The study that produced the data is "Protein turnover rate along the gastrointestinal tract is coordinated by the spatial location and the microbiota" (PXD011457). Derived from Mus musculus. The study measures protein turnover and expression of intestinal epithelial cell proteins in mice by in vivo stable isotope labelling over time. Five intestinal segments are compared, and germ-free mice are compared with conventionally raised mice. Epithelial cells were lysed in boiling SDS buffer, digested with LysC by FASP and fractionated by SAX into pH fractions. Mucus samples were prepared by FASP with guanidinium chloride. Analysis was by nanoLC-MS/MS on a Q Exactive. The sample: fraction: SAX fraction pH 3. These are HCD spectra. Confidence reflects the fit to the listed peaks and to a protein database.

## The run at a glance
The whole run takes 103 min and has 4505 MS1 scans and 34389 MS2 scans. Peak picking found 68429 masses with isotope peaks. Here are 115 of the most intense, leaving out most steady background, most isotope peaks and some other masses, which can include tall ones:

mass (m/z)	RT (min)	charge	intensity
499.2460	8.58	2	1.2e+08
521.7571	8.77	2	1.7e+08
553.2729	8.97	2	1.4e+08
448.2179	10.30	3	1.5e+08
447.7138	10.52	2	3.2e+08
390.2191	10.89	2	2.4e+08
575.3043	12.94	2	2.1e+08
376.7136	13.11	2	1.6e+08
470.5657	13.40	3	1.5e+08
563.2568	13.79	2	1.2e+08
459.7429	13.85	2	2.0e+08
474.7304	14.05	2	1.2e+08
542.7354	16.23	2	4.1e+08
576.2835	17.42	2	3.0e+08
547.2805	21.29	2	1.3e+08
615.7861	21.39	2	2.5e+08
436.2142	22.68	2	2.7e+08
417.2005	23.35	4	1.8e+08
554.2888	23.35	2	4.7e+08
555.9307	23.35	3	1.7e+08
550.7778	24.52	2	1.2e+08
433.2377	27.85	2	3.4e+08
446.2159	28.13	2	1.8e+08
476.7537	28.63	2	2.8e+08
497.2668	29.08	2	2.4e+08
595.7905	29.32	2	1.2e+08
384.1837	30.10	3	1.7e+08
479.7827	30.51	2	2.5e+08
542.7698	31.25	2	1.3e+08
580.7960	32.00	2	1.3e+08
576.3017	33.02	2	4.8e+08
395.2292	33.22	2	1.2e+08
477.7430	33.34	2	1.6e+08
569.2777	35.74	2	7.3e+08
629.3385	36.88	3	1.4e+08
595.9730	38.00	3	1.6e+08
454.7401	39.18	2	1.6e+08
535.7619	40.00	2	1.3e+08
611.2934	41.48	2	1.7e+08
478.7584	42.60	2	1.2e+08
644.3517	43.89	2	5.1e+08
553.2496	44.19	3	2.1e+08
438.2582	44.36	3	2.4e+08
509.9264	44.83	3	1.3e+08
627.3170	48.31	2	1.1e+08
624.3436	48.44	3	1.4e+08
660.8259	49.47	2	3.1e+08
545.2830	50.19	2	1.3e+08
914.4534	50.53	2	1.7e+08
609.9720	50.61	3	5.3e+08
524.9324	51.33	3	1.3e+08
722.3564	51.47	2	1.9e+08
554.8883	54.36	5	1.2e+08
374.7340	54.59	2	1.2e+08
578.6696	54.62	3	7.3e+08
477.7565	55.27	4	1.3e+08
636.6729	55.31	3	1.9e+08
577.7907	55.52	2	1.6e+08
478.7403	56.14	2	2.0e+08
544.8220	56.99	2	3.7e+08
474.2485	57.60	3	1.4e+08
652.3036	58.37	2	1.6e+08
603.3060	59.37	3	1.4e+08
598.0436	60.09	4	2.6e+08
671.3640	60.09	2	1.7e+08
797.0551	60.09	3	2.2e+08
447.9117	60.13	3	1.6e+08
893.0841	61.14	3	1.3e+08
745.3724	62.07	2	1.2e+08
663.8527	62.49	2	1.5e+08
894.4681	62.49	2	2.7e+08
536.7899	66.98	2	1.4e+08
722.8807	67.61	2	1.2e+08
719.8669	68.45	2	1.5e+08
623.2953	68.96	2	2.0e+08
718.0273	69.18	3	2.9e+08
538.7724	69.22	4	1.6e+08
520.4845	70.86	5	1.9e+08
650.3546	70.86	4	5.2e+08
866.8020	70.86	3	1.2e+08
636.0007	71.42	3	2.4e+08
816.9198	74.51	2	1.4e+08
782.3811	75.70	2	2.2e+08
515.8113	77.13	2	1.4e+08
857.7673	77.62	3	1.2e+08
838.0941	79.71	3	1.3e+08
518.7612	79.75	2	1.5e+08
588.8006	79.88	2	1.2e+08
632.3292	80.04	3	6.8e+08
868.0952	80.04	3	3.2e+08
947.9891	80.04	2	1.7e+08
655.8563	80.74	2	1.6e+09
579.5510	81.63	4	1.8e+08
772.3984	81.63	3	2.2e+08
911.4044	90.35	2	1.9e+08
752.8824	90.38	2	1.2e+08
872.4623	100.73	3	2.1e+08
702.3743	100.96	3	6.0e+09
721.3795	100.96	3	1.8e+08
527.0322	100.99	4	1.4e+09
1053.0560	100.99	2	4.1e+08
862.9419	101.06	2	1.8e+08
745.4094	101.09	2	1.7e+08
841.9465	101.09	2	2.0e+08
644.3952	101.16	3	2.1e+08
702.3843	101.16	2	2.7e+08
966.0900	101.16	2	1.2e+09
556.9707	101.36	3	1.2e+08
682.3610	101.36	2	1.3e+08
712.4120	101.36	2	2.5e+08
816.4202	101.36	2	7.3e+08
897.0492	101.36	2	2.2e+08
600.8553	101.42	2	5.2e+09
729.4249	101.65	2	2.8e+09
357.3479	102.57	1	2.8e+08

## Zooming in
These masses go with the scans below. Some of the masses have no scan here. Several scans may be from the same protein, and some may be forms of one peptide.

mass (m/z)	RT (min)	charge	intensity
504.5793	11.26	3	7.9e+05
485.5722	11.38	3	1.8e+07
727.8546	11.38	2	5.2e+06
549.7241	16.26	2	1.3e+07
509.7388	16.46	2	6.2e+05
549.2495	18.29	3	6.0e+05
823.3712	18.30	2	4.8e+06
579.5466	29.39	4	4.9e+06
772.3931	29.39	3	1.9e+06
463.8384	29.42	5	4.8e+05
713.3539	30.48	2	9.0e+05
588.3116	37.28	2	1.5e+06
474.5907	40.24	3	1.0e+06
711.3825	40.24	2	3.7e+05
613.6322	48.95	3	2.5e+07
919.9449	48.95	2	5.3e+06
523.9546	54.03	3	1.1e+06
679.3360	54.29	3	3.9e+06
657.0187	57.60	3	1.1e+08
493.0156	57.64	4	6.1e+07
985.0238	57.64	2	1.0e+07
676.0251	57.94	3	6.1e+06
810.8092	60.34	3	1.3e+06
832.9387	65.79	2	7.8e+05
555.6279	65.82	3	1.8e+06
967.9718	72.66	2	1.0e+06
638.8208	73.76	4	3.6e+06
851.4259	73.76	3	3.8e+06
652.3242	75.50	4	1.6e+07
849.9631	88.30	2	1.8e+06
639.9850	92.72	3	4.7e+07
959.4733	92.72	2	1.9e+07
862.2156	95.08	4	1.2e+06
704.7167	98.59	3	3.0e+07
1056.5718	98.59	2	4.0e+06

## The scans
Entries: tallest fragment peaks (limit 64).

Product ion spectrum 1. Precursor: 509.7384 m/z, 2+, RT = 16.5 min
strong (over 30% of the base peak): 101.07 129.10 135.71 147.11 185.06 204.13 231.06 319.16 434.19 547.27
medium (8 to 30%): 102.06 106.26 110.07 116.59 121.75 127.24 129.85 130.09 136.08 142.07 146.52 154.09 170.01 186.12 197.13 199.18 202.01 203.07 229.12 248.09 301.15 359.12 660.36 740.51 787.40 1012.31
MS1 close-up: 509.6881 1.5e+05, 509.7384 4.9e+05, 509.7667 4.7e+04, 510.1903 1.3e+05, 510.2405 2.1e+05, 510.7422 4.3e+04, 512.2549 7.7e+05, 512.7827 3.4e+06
Peak identities:
- 147.11: y1
- 204.13: y2
- 319.16: y3
- 434.19: y4
- 547.27: y5
- 660.36: y6
- 231.06: b2
- 359.12: b3
- 129.10: y1-H2O
- 130.09: y1-NH3
- 186.12: y2-H2O
- 301.15: y3-H2O
- 203.07: a2
- 229.12: int(LD)
- 101.07: immonium Q
Best candidate: DDQLLDDGK (0.99)
Protein: Elongin-B (Elob, P62869)

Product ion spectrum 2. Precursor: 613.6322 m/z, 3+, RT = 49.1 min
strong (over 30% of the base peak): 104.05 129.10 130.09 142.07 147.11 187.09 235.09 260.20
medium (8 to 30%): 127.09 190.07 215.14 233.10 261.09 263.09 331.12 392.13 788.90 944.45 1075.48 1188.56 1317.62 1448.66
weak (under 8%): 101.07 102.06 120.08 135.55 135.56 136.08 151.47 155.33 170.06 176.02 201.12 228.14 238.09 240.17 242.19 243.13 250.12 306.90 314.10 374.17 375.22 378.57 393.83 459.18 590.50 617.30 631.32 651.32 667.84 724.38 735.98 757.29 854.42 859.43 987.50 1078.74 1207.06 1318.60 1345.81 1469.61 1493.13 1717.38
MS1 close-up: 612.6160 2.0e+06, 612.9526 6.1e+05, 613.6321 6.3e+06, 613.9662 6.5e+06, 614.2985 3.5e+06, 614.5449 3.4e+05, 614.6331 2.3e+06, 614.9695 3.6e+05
Peak identities:
- 147.11: y1
- 260.20: y2
- 375.22: y3
- 667.84: y11^2
- 724.38: y12^2
- 788.90: y13^2
- 854.42: y14^2
- 263.09: b2
- 392.13: b3
- 129.10: y1-H2O
- 130.09: y1-NH3
- 242.19: y2-H2O
- 235.09: a2
- 215.14: int(EI-CO)
- 228.14: int(VQ)
- 233.10: int(MT)
- 243.13: int(EI)
- 261.09: int(ME)
- 331.12: int(TND)
- 374.17: int(MEI)
- 459.18: int(QTND)
- 101.07: immonium Q
- 102.06: immonium E
- 104.05: immonium M
Best candidate: MMEIMTREVQTNDLK (0.99)
Protein: Small ribosomal subunit protein eS1 (Rps3a, P97351)

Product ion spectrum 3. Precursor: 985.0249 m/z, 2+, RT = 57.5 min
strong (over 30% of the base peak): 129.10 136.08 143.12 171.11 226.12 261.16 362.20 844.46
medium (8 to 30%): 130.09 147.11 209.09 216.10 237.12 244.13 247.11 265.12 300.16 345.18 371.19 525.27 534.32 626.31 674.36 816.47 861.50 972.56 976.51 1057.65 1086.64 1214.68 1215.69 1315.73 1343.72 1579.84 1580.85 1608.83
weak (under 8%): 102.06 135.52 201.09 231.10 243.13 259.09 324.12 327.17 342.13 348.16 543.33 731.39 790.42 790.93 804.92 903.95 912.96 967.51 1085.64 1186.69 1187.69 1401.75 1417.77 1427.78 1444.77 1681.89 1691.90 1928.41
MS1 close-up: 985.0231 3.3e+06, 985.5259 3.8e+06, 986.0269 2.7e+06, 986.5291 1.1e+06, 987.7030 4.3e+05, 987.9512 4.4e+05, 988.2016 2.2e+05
Peak identities:
- 147.11: y1
- 261.16: y2
- 362.20: y3
- 525.27: y4
- 626.31: y5
- 171.11: b2
- 300.16: b3
- 371.19: b4
- 674.36: b6
- 731.39: b7
- 844.46: b8
- 972.56: b9
- 1085.64: b10
- 543.33: b10^2
- 1343.72: b12
- 1444.77: b13
- 129.10: y1-H2O
- 130.09: y1-NH3
- 244.13: y2-NH3
- 345.18: y3-NH3
- 1580.85: y13-H2O
- 790.93: y13-H2O^2
- 534.32: b10-H2O^2
- 143.12: a2
- 816.47: a8
- 1057.65: a10
- 1315.73: a12
- 976.51: parent-NH3^2
- 201.09: int(EA)
- 216.10: int(TN)
- 231.10: int(ET)
- 237.12: int(TY-CO)
- 243.13: int(LE)
- 247.11: int(TY-H2O)
- 259.09: int(EE)
- 265.12: int(TY)
- 348.16: int(EAF)
- 102.06: immonium E
- 136.08: immonium Y
Best candidate: GLEAFRGLKLEETYTNK (0.99)
Protein: Hydroxymethylglutaryl-CoA synthase, mitochondrial (Hmgcs2, P54869)

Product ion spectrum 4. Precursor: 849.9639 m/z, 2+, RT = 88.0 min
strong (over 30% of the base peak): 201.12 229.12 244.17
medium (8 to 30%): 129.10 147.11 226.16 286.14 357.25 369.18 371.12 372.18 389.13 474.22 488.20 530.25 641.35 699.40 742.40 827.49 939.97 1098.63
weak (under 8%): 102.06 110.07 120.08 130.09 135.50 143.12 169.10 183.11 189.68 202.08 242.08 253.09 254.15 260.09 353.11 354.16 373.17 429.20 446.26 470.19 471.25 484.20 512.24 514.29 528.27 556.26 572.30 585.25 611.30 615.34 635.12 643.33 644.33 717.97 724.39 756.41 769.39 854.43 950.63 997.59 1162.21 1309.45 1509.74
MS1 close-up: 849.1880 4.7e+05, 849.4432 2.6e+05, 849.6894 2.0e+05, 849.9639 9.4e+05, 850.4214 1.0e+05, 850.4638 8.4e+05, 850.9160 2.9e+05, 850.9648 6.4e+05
Peak identities:
- 147.11: y1
- 244.17: y2
- 357.25: y3
- 827.49: y7
- 997.59: y9
- 1098.63: y10
- 229.12: b2
- 286.14: b3
- 373.17: b4
- 488.20: b5
- 129.10: y1-H2O
- 130.09: y1-NH3
- 226.16: y2-H2O
- 470.19: b5-H2O
- 854.43: b9-H2O
- 201.12: a2
- 242.08: int(GSD-H2O)
- 260.09: int(GSD)
- 372.18: int(IEE)
- 389.13: int(EGSD)
- 429.20: int(GIEE)
- 471.25: int(EEIV)
- 102.06: immonium E
Best candidate: VEGSDITGIEEIVIPK (0.99)
Protein: Small ribosomal subunit protein mS39 (Ptcd3, Q14C51)

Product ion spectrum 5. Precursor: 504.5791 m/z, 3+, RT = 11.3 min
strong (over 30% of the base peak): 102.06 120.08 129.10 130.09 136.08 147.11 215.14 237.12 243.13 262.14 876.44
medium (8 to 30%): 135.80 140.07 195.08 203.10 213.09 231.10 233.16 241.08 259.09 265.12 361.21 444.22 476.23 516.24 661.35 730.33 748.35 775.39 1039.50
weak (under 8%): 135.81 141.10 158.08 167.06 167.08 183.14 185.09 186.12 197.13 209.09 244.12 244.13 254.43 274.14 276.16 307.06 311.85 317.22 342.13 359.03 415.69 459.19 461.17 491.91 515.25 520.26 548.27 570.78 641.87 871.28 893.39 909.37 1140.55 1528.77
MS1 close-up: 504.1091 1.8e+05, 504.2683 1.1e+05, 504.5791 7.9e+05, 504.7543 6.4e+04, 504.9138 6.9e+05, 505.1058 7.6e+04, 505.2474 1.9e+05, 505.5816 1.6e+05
Peak identities:
- 147.11: y1
- 262.14: y2
- 361.21: y3
- 476.23: y4
- 661.35: y5
- 775.39: y6
- 876.44: y7
- 1039.50: y8
- 520.26: y8^2
- 1140.55: y9
- 570.78: y9^2
- 243.13: b2
- 129.10: y1-H2O
- 130.09: y1-NH3
- 244.13: y2-H2O
- 215.14: a2
- 203.10: int(ET-CO)
- 213.09: int(ET-H2O)
- 231.10: int(ET)
- 237.12: int(TY-CO)
- 241.08: int(EE-H2O)
- 259.09: int(EE)
- 265.12: int(TY)
- 515.25: int(K[Carbamidomethyl]DVD)
- 516.24: int(TNK[Carbamidomethyl]D)
- 102.06: immonium E
- 136.08: immonium Y
Best candidate: LEETYTNK[Carbamidomethyl]DVDK (0.85)
Protein: Hydroxymethylglutaryl-CoA synthase, mitochondrial (Hmgcs2, P54869)

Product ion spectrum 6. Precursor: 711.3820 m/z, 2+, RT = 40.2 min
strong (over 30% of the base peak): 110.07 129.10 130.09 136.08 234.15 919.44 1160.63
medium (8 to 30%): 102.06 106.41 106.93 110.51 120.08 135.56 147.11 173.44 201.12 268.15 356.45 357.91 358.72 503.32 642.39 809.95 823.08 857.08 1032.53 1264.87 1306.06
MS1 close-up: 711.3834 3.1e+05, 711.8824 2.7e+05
Peak identities:
- 147.11: y1
- 234.15: y2
- 503.32: y5
- 919.44: b7
- 1032.53: b8
- 129.10: y1-H2O
- 130.09: y1-NH3
- 120.08: immonium F
Best candidate: LQRMFQDIGVSK (0.90)
Protein: Cullin-1 (Cul1, Q9WTX6)

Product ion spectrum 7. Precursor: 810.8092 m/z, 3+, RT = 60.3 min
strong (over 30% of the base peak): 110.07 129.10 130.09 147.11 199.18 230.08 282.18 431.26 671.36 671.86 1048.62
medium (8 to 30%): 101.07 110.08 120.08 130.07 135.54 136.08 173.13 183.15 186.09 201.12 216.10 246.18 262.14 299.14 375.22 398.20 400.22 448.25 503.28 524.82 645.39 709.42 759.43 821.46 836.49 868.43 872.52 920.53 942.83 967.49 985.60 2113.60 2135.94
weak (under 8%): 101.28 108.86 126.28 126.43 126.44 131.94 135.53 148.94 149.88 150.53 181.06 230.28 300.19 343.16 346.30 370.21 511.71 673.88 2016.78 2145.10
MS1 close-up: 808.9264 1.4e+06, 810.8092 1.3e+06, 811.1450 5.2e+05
Peak identities:
- 147.11: y1
- 246.18: y2
- 431.26: y4
- 645.39: y6
- 759.43: y7
- 872.52: y8
- 985.60: y9
- 201.12: b2
- 300.19: b3
- 821.46: b7
- 920.53: b8
- 1048.62: b9
- 524.82: b9^2
- 673.88: b12^2
- 129.10: y1-H2O
- 130.09: y1-NH3
- 282.18: b3-H2O
- 173.13: a2
- 186.09: int(GQ)
- 216.10: int(NT)
- 299.14: int(PSN)
- 398.20: int(PSNV)
- 400.22: int(TLGQ)
- 101.07: immonium Q
- 110.07: immonium H
Best candidate: LSVIHRDVKPSNVLINTLGQVK (0.99)
Protein: Dual specificity mitogen-activated protein kinase kinase 6 (Map2k6, P70236)

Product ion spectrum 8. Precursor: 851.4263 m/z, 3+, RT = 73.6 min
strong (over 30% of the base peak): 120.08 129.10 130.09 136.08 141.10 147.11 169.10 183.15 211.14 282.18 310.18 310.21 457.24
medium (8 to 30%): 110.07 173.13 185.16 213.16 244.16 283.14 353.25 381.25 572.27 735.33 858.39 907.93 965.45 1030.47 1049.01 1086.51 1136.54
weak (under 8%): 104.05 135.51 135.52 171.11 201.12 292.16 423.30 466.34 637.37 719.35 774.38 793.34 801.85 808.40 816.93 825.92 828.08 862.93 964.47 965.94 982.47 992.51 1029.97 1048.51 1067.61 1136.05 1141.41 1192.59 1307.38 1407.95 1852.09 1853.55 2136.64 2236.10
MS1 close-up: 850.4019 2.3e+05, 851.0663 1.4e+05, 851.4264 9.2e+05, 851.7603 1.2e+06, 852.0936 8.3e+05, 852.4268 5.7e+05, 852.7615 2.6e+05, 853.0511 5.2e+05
Peak identities:
- 147.11: y1
- 310.18: y2
- 457.24: y3
- 572.27: y4
- 735.33: y5
- 965.45: y16^2
- 1029.97: y17^2
- 1086.51: y18^2
- 1136.05: y19^2
- 1192.59: y20^2
- 169.10: b2
- 282.18: b3
- 381.25: b4
- 816.93: b15^2
- 1048.51: b19^2
- 129.10: y1-H2O
- 130.09: y1-NH3
- 292.16: y2-H2O
- 141.10: a2
- 353.25: a4
- 171.11: int(GL)
- 183.15: int(PL-CO)
- 185.16: int(LV-CO)
- 211.14: int(PL)
- 213.16: int(LV)
- 310.21: int(PLV)
- 423.30: int(PLVL)
- 104.05: immonium M
- 110.07: immonium H
- 120.08: immonium F
- 136.08: immonium Y
- 1030.47: y17^2 iso1
- 1136.54: y19^2 iso1
Best candidate: APLVLEQGLRGTHMENAYDFYK (0.99)
Protein: Hydroxymethylglutaryl-CoA synthase, mitochondrial (Hmgcs2, P54869)

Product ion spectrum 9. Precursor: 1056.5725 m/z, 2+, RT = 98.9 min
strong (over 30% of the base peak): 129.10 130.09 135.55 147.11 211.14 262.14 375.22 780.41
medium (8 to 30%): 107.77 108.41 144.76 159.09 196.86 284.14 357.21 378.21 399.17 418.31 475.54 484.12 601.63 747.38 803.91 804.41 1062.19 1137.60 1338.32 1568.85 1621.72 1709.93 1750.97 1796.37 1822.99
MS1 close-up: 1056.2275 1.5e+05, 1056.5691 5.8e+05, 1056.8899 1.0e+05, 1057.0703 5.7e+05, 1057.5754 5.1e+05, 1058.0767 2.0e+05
Peak identities:
- 147.11: y1
- 262.14: y2
- 375.22: y3
- 211.14: b2
- 1137.60: b10
- 129.10: y1-H2O
- 130.09: y1-NH3
- 357.21: y3-H2O
- 803.91: b15-H2O^2
- 804.41: b15-NH3^2
- 284.14: int(PW)
- 399.17: int(PWD)
- 159.09: immonium W
Best candidate: LPWDAVGRLEVGTETIIDK (0.90)
Protein: Hydroxymethylglutaryl-CoA synthase, mitochondrial (Hmgcs2, P54869)

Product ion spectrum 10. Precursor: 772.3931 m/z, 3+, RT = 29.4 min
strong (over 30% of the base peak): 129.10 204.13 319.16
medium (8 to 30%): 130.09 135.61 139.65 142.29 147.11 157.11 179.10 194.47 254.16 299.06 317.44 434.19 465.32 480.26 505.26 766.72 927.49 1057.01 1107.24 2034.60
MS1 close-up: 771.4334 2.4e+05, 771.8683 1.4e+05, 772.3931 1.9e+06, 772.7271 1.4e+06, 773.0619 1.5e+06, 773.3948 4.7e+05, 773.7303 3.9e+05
Compared with scan 1, this peptide measures about 1296.70 Da heavier. Shared peaks include that scan's y1, y2, y3 and y4.
Peak identities:
- 147.11: y1
- 204.13: y2
- 319.16: y3
- 434.19: y4
- 254.16: b2
- 480.26: b4
- 129.10: y1-H2O
- 130.09: y1-NH3
- 766.72: parent-NH3^3
Best candidate: RPPEEQRLYKDDQLLDDGK (0.90)
Protein: Elongin-B (Elob, P62869)

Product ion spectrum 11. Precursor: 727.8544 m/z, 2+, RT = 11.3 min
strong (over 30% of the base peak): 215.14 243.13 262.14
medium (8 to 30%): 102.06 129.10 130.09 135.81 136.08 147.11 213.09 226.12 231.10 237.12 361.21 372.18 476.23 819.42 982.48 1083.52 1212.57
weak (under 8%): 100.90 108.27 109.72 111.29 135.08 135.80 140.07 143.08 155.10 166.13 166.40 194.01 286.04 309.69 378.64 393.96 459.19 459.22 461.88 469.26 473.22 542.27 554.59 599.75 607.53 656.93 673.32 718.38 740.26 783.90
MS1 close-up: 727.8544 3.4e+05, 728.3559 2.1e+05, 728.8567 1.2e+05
Compared with scan 5, the neutral mass is about 57.02 Da lighter. The peaks in common include scan 5's b2, y1, y2, y3 and y4. Moved by the same mass, divided by the ion's charge: that scan's y6 to 718.38, y7 to 819.42, y8 to 982.48, y9 to 1083.52, y9^2 to 542.27.
Peak identities:
- 147.11: y1
- 262.14: y2
- 361.21: y3
- 476.23: y4
- 718.38: y6
- 819.42: y7
- 982.48: y8
- 1083.52: y9
- 542.27: y9^2
- 1212.57: y10
- 243.13: b2
- 372.18: b3
- 473.22: b4
- 129.10: y1-H2O
- 130.09: y1-NH3
- 215.14: a2
- 213.09: int(ET-H2O)
- 231.10: int(ET)
- 459.22: int(TNKD)
- 102.06: immonium E
- 136.08: immonium Y
Best candidate: LEETYTNKDVDK (0.99)
Protein: Hydroxymethylglutaryl-CoA synthase, mitochondrial (Hmgcs2, P54869)

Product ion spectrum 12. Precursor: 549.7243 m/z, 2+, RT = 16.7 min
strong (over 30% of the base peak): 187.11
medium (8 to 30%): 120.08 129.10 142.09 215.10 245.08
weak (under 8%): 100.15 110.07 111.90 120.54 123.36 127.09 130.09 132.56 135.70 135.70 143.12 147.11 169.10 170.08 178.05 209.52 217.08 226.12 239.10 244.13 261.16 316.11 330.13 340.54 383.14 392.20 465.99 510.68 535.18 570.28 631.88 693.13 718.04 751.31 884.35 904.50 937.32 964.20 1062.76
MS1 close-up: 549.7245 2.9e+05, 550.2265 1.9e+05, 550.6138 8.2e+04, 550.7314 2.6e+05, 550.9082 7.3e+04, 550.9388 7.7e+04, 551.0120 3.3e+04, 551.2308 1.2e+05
Peak identities:
- 147.11: y1
- 884.35: y7
- 215.10: b2
- 330.13: b3
- 129.10: y1-H2O
- 130.09: y1-NH3
- 751.31: y6-H2O
- 187.11: a2
- 120.08: immonium F
Best candidate: VDDFDC[Carbamidomethyl]AEK (0.85)
Protein: Dual specificity testis-specific protein kinase 1 (Tesk1, O70146)

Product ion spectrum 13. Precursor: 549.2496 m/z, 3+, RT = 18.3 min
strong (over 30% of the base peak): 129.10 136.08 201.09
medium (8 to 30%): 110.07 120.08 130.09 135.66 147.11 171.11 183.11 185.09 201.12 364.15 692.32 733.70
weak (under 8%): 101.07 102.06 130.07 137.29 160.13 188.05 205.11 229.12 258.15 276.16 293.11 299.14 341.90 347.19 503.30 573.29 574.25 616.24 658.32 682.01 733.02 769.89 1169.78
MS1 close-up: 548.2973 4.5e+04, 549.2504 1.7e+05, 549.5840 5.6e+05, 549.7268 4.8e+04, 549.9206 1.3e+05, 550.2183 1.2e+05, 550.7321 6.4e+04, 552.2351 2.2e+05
Peak identities:
- 147.11: y1
- 276.16: y2
- 347.19: y3
- 692.32: y7
- 229.12: b2
- 129.10: y1-H2O
- 130.09: y1-NH3
- 258.15: y2-H2O
- 574.25: b5-H2O
- 102.06: a1
- 201.12: a2
- 364.15: int(AEY)
- 101.07: immonium Q
- 136.08: immonium Y
Best candidate: EVAEYYAQSGNSAEK (0.90)
Protein: Acyl-CoA dehydrogenase family member 11 (Acad11, Q80XL6)

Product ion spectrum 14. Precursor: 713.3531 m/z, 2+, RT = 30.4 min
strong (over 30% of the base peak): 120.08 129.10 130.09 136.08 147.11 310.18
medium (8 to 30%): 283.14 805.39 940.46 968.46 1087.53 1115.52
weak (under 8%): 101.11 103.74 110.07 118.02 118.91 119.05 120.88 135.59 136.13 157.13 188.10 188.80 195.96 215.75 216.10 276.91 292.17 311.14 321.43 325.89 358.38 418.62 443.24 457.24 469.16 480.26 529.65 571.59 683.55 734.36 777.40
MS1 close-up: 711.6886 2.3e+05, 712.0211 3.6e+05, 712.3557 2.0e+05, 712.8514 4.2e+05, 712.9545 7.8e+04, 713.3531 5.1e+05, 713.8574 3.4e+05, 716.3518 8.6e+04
Peak identities:
- 147.11: y1
- 310.18: y2
- 457.24: y3
- 216.10: b2
- 443.24: b4
- 734.36: b6
- 805.39: b7
- 968.46: b8
- 1115.52: b9
- 129.10: y1-H2O
- 130.09: y1-NH3
- 292.17: y2-H2O
- 188.10: a2
- 777.40: a7
- 940.46: a8
- 1087.53: a9
- 283.14: int(YF-CO)
- 311.14: int(YF)
- 101.11: immonium K
- 120.08: immonium F
- 136.08: immonium Y
Best candidate: NTARQYAYFYK as its M+1 isotope (0.99)
Protein: Actin-histidine N-methyltransferase (Setd3, Q91WC0)

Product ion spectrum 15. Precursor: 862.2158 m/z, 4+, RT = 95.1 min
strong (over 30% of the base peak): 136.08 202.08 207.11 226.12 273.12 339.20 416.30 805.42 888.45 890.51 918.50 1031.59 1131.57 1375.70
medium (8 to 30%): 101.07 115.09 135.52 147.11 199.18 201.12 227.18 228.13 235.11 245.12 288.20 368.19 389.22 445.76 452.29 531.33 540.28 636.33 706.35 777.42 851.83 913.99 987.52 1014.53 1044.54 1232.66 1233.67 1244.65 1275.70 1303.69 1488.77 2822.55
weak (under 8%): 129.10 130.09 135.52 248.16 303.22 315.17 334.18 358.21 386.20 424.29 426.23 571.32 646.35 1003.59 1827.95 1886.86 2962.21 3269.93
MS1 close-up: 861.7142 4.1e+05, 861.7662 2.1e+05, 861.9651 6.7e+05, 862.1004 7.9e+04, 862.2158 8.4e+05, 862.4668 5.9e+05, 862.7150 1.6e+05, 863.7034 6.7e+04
Peak identities:
- 147.11: y1
- 303.22: y2
- 416.30: y3
- 531.33: y4
- 646.35: y5
- 888.45: y8
- 987.52: y9
- 1044.54: y10
- 1131.57: y11
- 1244.65: y12
- 1375.70: y13
- 1488.77: y14
- 913.99: y17^2
- 1014.53: y19^2
- 235.11: b2
- 334.18: b3
- 706.35: b6
- 805.42: b7
- 918.50: b8
- 1031.59: b9
- 1232.66: b12
- 1303.69: b13
- 129.10: y1-H2O
- 130.09: y1-NH3
- 315.17: y5-NH3^2
- 207.11: a2
- 777.42: a7
- 890.51: a8
- 1003.59: a9
- 1275.70: a13
- 199.18: int(IL-CO)
- 201.12: int(LS)
- 202.08: int(NS)
- 226.12: int(PQ)
- 227.18: int(IL)
- 228.13: int(IN)
- 273.12: int(SGGA)
- 339.20: int(PQL)
- 386.20: int(AINS)
- 426.23: int(SPQL)
- 452.29: int(PQLL)
- 101.07: immonium Q
- 136.08: immonium Y
- 1233.67: b12 iso1
Best candidate: AYVSREVILSGGAINSPQLLMLSGVGNADDLRK as its M+2 isotope (0.99)
Protein: Choline dehydrogenase, mitochondrial (Chdh, Q8BJ64)

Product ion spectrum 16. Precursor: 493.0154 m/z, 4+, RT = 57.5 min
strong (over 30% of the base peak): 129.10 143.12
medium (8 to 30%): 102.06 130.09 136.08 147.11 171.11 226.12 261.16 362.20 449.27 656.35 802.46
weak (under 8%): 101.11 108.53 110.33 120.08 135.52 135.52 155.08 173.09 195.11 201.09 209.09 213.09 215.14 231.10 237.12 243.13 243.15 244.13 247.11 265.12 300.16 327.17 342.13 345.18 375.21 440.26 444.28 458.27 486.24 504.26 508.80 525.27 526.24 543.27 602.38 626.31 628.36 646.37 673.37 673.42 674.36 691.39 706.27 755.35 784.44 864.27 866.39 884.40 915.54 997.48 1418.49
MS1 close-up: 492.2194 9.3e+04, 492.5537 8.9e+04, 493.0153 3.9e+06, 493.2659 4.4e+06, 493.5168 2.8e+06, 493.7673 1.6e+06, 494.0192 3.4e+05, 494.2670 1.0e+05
Same neutral mass as scan 3, at another charge and at about the same time. Recurring here: that scan's b2, b3, b6, y1, y2, y3, y4 and y5.
Peak identities:
- 147.11: y1
- 261.16: y2
- 362.20: y3
- 525.27: y4
- 626.31: y5
- 755.35: y6
- 884.40: y7
- 997.48: y8
- 171.11: b2
- 300.16: b3
- 674.36: b6
- 129.10: y1-H2O
- 130.09: y1-NH3
- 243.15: y2-H2O
- 244.13: y2-NH3
- 345.18: y3-NH3
- 173.09: y3-NH3^2
- 866.39: y7-H2O
- 656.35: b6-H2O
- 143.12: a2
- 646.37: a6
- 201.09: int(EA)
- 213.09: int(ET-H2O)
- 215.14: int(LE-CO)
- 231.10: int(ET)
- 237.12: int(TY-CO)
- 243.13: int(LE)
- 247.11: int(TY-H2O)
- 265.12: int(TY)
- 375.21: int(AFR)
- 504.26: int(EAFR)
- 101.11: immonium K
- 102.06: immonium E
- 120.08: immonium F
- 136.08: immonium Y
Best candidate: GLEAFRGLKLEETYTNK (0.99)
Protein: Hydroxymethylglutaryl-CoA synthase, mitochondrial (Hmgcs2, P54869)

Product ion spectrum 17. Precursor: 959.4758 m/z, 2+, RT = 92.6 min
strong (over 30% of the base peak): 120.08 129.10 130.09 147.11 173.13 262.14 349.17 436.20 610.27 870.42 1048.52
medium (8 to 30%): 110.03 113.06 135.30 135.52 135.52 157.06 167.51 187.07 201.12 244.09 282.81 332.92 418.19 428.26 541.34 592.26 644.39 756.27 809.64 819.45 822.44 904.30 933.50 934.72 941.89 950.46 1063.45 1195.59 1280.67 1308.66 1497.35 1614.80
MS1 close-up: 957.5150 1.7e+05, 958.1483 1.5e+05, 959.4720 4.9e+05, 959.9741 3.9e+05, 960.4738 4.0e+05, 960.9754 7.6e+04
Peak identities:
- 147.11: y1
- 262.14: y2
- 349.17: y3
- 436.20: y4
- 610.27: y6
- 870.42: y8
- 201.12: b2
- 428.26: b4
- 541.34: b5
- 819.45: b7
- 933.50: b8
- 1048.52: b9
- 1195.59: b10
- 129.10: y1-H2O
- 130.09: y1-NH3
- 418.19: y4-H2O
- 592.26: y6-H2O
- 173.13: a2
- 950.46: parent-H2O^2
- 120.08: immonium F
Best candidate: SLARLMFNDFLSSSSDK (0.99)
Protein: Hydroxymethylglutaryl-CoA synthase, mitochondrial (Hmgcs2, P54869)

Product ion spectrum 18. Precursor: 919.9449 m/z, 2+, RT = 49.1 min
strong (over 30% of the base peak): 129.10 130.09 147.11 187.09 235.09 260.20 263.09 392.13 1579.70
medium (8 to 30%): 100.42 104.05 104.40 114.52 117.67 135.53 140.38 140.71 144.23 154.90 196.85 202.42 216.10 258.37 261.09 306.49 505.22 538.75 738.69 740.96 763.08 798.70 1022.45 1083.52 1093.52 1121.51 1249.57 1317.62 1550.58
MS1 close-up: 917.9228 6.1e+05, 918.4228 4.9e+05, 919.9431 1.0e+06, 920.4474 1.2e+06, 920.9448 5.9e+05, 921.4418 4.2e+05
Same neutral mass as scan 2, at another charge and at about the same time. Shared peaks include that scan's b2, b3, y1 and y2.
Peak identities:
- 147.11: y1
- 260.20: y2
- 263.09: b2
- 392.13: b3
- 505.22: b4
- 1022.45: b8
- 1121.51: b9
- 1249.57: b10
- 1579.70: b13
- 129.10: y1-H2O
- 130.09: y1-NH3
- 235.09: a2
- 1093.52: a9
- 216.10: int(TN)
- 261.09: int(ME)
- 104.05: immonium M
Best candidate: MMEIMTREVQTNDLK (0.99)
Protein: Small ribosomal subunit protein eS1 (Rps3a, P97351)

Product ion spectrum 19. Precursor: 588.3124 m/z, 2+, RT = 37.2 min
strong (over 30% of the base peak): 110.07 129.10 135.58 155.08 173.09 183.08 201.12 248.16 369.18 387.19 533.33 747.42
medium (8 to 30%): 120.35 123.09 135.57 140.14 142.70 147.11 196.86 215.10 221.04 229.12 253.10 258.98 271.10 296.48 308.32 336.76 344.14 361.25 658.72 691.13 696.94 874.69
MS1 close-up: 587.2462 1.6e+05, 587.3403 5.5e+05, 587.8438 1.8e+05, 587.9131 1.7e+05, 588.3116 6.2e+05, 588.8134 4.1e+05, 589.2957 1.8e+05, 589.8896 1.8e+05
Peak identities:
- 147.11: y1
- 248.16: y2
- 361.25: y3
- 533.33: y5
- 747.42: y7
- 129.10: y1-H2O
- 183.08: b2-H2O
- 173.09: a2
- 344.14: int(DLD)
- 387.19: int(DVAT)
Best candidate: EADLDVATITK (0.99)
Protein: Nuclear pore complex protein Nup107 (Nup107, Q8BH74)

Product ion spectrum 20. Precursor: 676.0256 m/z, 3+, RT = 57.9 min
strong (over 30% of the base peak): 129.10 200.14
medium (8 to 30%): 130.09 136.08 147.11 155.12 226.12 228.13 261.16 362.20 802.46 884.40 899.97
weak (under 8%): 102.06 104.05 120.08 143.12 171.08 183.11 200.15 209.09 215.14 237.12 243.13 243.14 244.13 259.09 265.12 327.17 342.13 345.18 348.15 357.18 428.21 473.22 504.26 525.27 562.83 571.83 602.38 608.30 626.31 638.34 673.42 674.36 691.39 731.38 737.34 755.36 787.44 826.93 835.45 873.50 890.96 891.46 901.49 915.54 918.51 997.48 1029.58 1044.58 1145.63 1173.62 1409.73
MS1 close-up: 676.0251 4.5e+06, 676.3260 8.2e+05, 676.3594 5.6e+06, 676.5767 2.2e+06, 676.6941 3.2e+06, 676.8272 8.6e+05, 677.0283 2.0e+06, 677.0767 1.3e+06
Compared with scan 3, the neutral mass is about 57.02 Da heavier. Recurring here: that scan's y1, y2, y3, y4 and y5. Shifted by that mass: that scan's b2 to 228.13, b3 to 357.18, b4 to 428.21, b6 to 731.38, b8 to 901.49.
Peak identities:
- 147.11: y1
- 261.16: y2
- 362.20: y3
- 525.27: y4
- 626.31: y5
- 755.36: y6
- 884.40: y7
- 997.48: y8
- 835.45: y14^2
- 899.97: y15^2
- 228.13: b2
- 357.18: b3
- 428.21: b4
- 731.38: b6
- 901.49: b8
- 1029.58: b9
- 571.83: b10^2
- 129.10: y1-H2O
- 130.09: y1-NH3
- 243.14: y2-H2O
- 244.13: y2-NH3
- 345.18: y3-NH3
- 737.34: y6-H2O
- 826.93: y14-NH3^2
- 890.96: y15-H2O^2
- 891.46: y15-NH3^2
- 562.83: b10-H2O^2
- 200.14: a2
- 873.50: a8
- 215.14: int(LE-CO)
- 237.12: int(TY-CO)
- 243.13: int(LE)
- 259.09: int(EE)
- 265.12: int(TY)
- 348.15: int(EAF)
- 473.22: int(LEET)
- 504.26: int(EAFR)
- 102.06: immonium E
- 120.08: immonium F
- 136.08: immonium Y
Best candidate: [Carbamidomethyl]-GLEAFRGLKLEETYTNK (0.75)
Protein: Hydroxymethylglutaryl-CoA synthase, mitochondrial (Hmgcs2, P54869), if the peptide is right

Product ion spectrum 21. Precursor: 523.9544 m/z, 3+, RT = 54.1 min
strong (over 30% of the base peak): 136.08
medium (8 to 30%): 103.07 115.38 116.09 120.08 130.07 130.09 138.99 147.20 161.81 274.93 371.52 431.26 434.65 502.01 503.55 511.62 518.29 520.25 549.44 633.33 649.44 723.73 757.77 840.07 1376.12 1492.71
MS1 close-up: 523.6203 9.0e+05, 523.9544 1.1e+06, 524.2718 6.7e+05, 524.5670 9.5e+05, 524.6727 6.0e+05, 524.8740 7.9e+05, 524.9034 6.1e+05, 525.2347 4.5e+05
Peak identities:
- 431.26: y4
- 518.29: y5
- 520.25: b4
- 633.33: b5
- 130.09: y1-NH3
- 136.08: immonium Y
Best candidate: YERAIYAALSGNLK as its M+1 isotope (0.90)
Protein: Nuclear pore complex protein Nup107 (Nup107, Q8BH74)

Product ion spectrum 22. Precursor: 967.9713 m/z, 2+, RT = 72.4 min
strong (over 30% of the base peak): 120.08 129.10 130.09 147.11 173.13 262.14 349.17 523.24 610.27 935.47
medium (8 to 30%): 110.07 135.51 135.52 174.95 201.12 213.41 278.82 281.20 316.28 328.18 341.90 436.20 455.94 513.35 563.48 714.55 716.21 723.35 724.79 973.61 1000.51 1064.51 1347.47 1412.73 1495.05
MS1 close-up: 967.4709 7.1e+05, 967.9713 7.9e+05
Peak identities:
- 147.11: y1
- 262.14: y2
- 349.17: y3
- 436.20: y4
- 523.24: y5
- 610.27: y6
- 723.35: y7
- 201.12: b2
- 1064.51: b9
- 129.10: y1-H2O
- 130.09: y1-NH3
- 173.13: a2
- 935.47: parent-CH4SO^2
- 120.08: immonium F
Best candidate: SLARLM[Oxidation]FNDFLSSSSDK as its M+1 isotope (0.99)
Protein: Hydroxymethylglutaryl-CoA synthase, mitochondrial (Hmgcs2, P54869)

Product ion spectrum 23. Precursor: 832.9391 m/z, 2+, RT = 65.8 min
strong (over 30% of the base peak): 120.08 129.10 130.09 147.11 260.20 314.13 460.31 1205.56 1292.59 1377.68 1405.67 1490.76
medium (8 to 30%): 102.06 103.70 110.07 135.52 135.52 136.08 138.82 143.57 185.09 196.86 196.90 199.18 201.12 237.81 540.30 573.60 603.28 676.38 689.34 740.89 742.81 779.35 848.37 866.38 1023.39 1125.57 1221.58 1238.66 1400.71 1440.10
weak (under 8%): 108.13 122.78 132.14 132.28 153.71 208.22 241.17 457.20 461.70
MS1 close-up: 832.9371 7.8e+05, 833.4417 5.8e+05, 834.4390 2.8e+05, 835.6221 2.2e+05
Peak identities:
- 147.11: y1
- 260.20: y2
- 460.31: y4
- 1125.57: y9
- 1238.66: y10
- 676.38: y11^2
- 740.89: y12^2
- 185.09: b2
- 314.13: b3
- 540.30: b5
- 1205.56: b10
- 603.28: b10^2
- 1292.59: b11
- 1405.67: b12
- 129.10: y1-H2O
- 130.09: y1-NH3
- 1377.68: a12
- 201.12: int(SL)
- 102.06: immonium E
- 136.08: immonium Y
Best candidate: SPELLARYC[Carbamidomethyl]DSLLK (0.99)
Protein: Cullin-1 (Cul1, Q9WTX6)

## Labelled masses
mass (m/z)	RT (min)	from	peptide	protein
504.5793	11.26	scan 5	LEETYTNK[Carbamidomethyl]DVDK	Hmgcs2
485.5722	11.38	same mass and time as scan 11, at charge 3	LEETYTNKDVDK	Hmgcs2
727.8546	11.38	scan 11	LEETYTNKDVDK	Hmgcs2
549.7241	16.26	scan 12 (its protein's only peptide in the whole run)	VDDFDC[Carbamidomethyl]AEK	Tesk1 (rests on one peptide)
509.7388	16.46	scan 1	DDQLLDDGK	Elob
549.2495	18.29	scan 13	EVAEYYAQSGNSAEK	Acad11
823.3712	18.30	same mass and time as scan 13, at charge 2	EVAEYYAQSGNSAEK	Acad11
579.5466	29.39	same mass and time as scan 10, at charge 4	RPPEEQRLYKDDQLLDDGK	Elob
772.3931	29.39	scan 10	RPPEEQRLYKDDQLLDDGK	Elob
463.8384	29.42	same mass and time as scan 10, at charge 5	RPPEEQRLYKDDQLLDDGK	Elob
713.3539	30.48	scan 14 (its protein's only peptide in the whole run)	NTARQYAYFYK as its M+1 isotope	Setd3 (rests on one peptide)
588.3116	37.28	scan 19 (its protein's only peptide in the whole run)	EADLDVATITK	Nup107 (rests on one peptide)
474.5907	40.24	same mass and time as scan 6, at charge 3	LQRMFQDIGVSK	Cul1
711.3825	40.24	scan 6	LQRMFQDIGVSK	Cul1
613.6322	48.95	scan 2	MMEIMTREVQTNDLK	Rps3a
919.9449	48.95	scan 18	MMEIMTREVQTNDLK	Rps3a
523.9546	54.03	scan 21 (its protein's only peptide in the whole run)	YERAIYAALSGNLK as its M+1 isotope	Nup107 (rests on one peptide)
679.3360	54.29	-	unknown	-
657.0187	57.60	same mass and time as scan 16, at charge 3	GLEAFRGLKLEETYTNK	Hmgcs2
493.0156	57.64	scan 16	GLEAFRGLKLEETYTNK	Hmgcs2
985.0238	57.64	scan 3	GLEAFRGLKLEETYTNK	Hmgcs2
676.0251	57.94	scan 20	[Carbamidomethyl]-GLEAFRGLKLEETYTNK (uncertain)	Hmgcs2, if the peptide is right
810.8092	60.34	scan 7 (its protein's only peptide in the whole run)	LSVIHRDVKPSNVLINTLGQVK	Map2k6 (rests on one peptide)
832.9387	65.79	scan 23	SPELLARYC[Carbamidomethyl]DSLLK	Cul1
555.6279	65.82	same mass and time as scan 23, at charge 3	SPELLARYC[Carbamidomethyl]DSLLK	Cul1
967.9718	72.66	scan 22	SLARLM[Oxidation]FNDFLSSSSDK as its M+1 isotope	Hmgcs2
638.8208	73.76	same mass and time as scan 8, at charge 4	APLVLEQGLRGTHMENAYDFYK	Hmgcs2
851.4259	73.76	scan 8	APLVLEQGLRGTHMENAYDFYK	Hmgcs2
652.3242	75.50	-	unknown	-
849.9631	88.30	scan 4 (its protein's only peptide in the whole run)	VEGSDITGIEEIVIPK	Ptcd3 (rests on one peptide)
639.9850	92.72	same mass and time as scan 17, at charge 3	SLARLMFNDFLSSSSDK	Hmgcs2
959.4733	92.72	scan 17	SLARLMFNDFLSSSSDK	Hmgcs2
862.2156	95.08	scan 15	AYVSREVILSGGAINSPQLLMLSGVGNADDLRK as its M+2 isotope	Chdh
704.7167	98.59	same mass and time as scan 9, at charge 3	LPWDAVGRLEVGTETIIDK	Hmgcs2
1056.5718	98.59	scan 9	LPWDAVGRLEVGTETIIDK	Hmgcs2

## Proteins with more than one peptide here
- Scans 1 and 10: 2 peptides of Elongin-B (Elob, P62869). These scans cover residues 37-55 of its 118 residues.
- Scans 3, 5, 8, 9, 11, 16, 17 and 22: 5 peptides of Hydroxymethylglutaryl-CoA synthase, mitochondrial (Hmgcs2, P54869). These scans cover residues 119-137, 222-243, 311-327 and 334-354 of its 508 residues. Scan 20 may belong here too.
- Scans 6 and 23: 2 peptides of Cullin-1 (Cul1, Q9WTX6). These scans cover residues 418-431 and 504-515 of its 776 residues.
- Scans 19 and 21: 2 peptides of Nuclear pore complex protein Nup107 (Nup107, Q8BH74). These scans cover residues 424-437 and 628-638 of its 926 residues.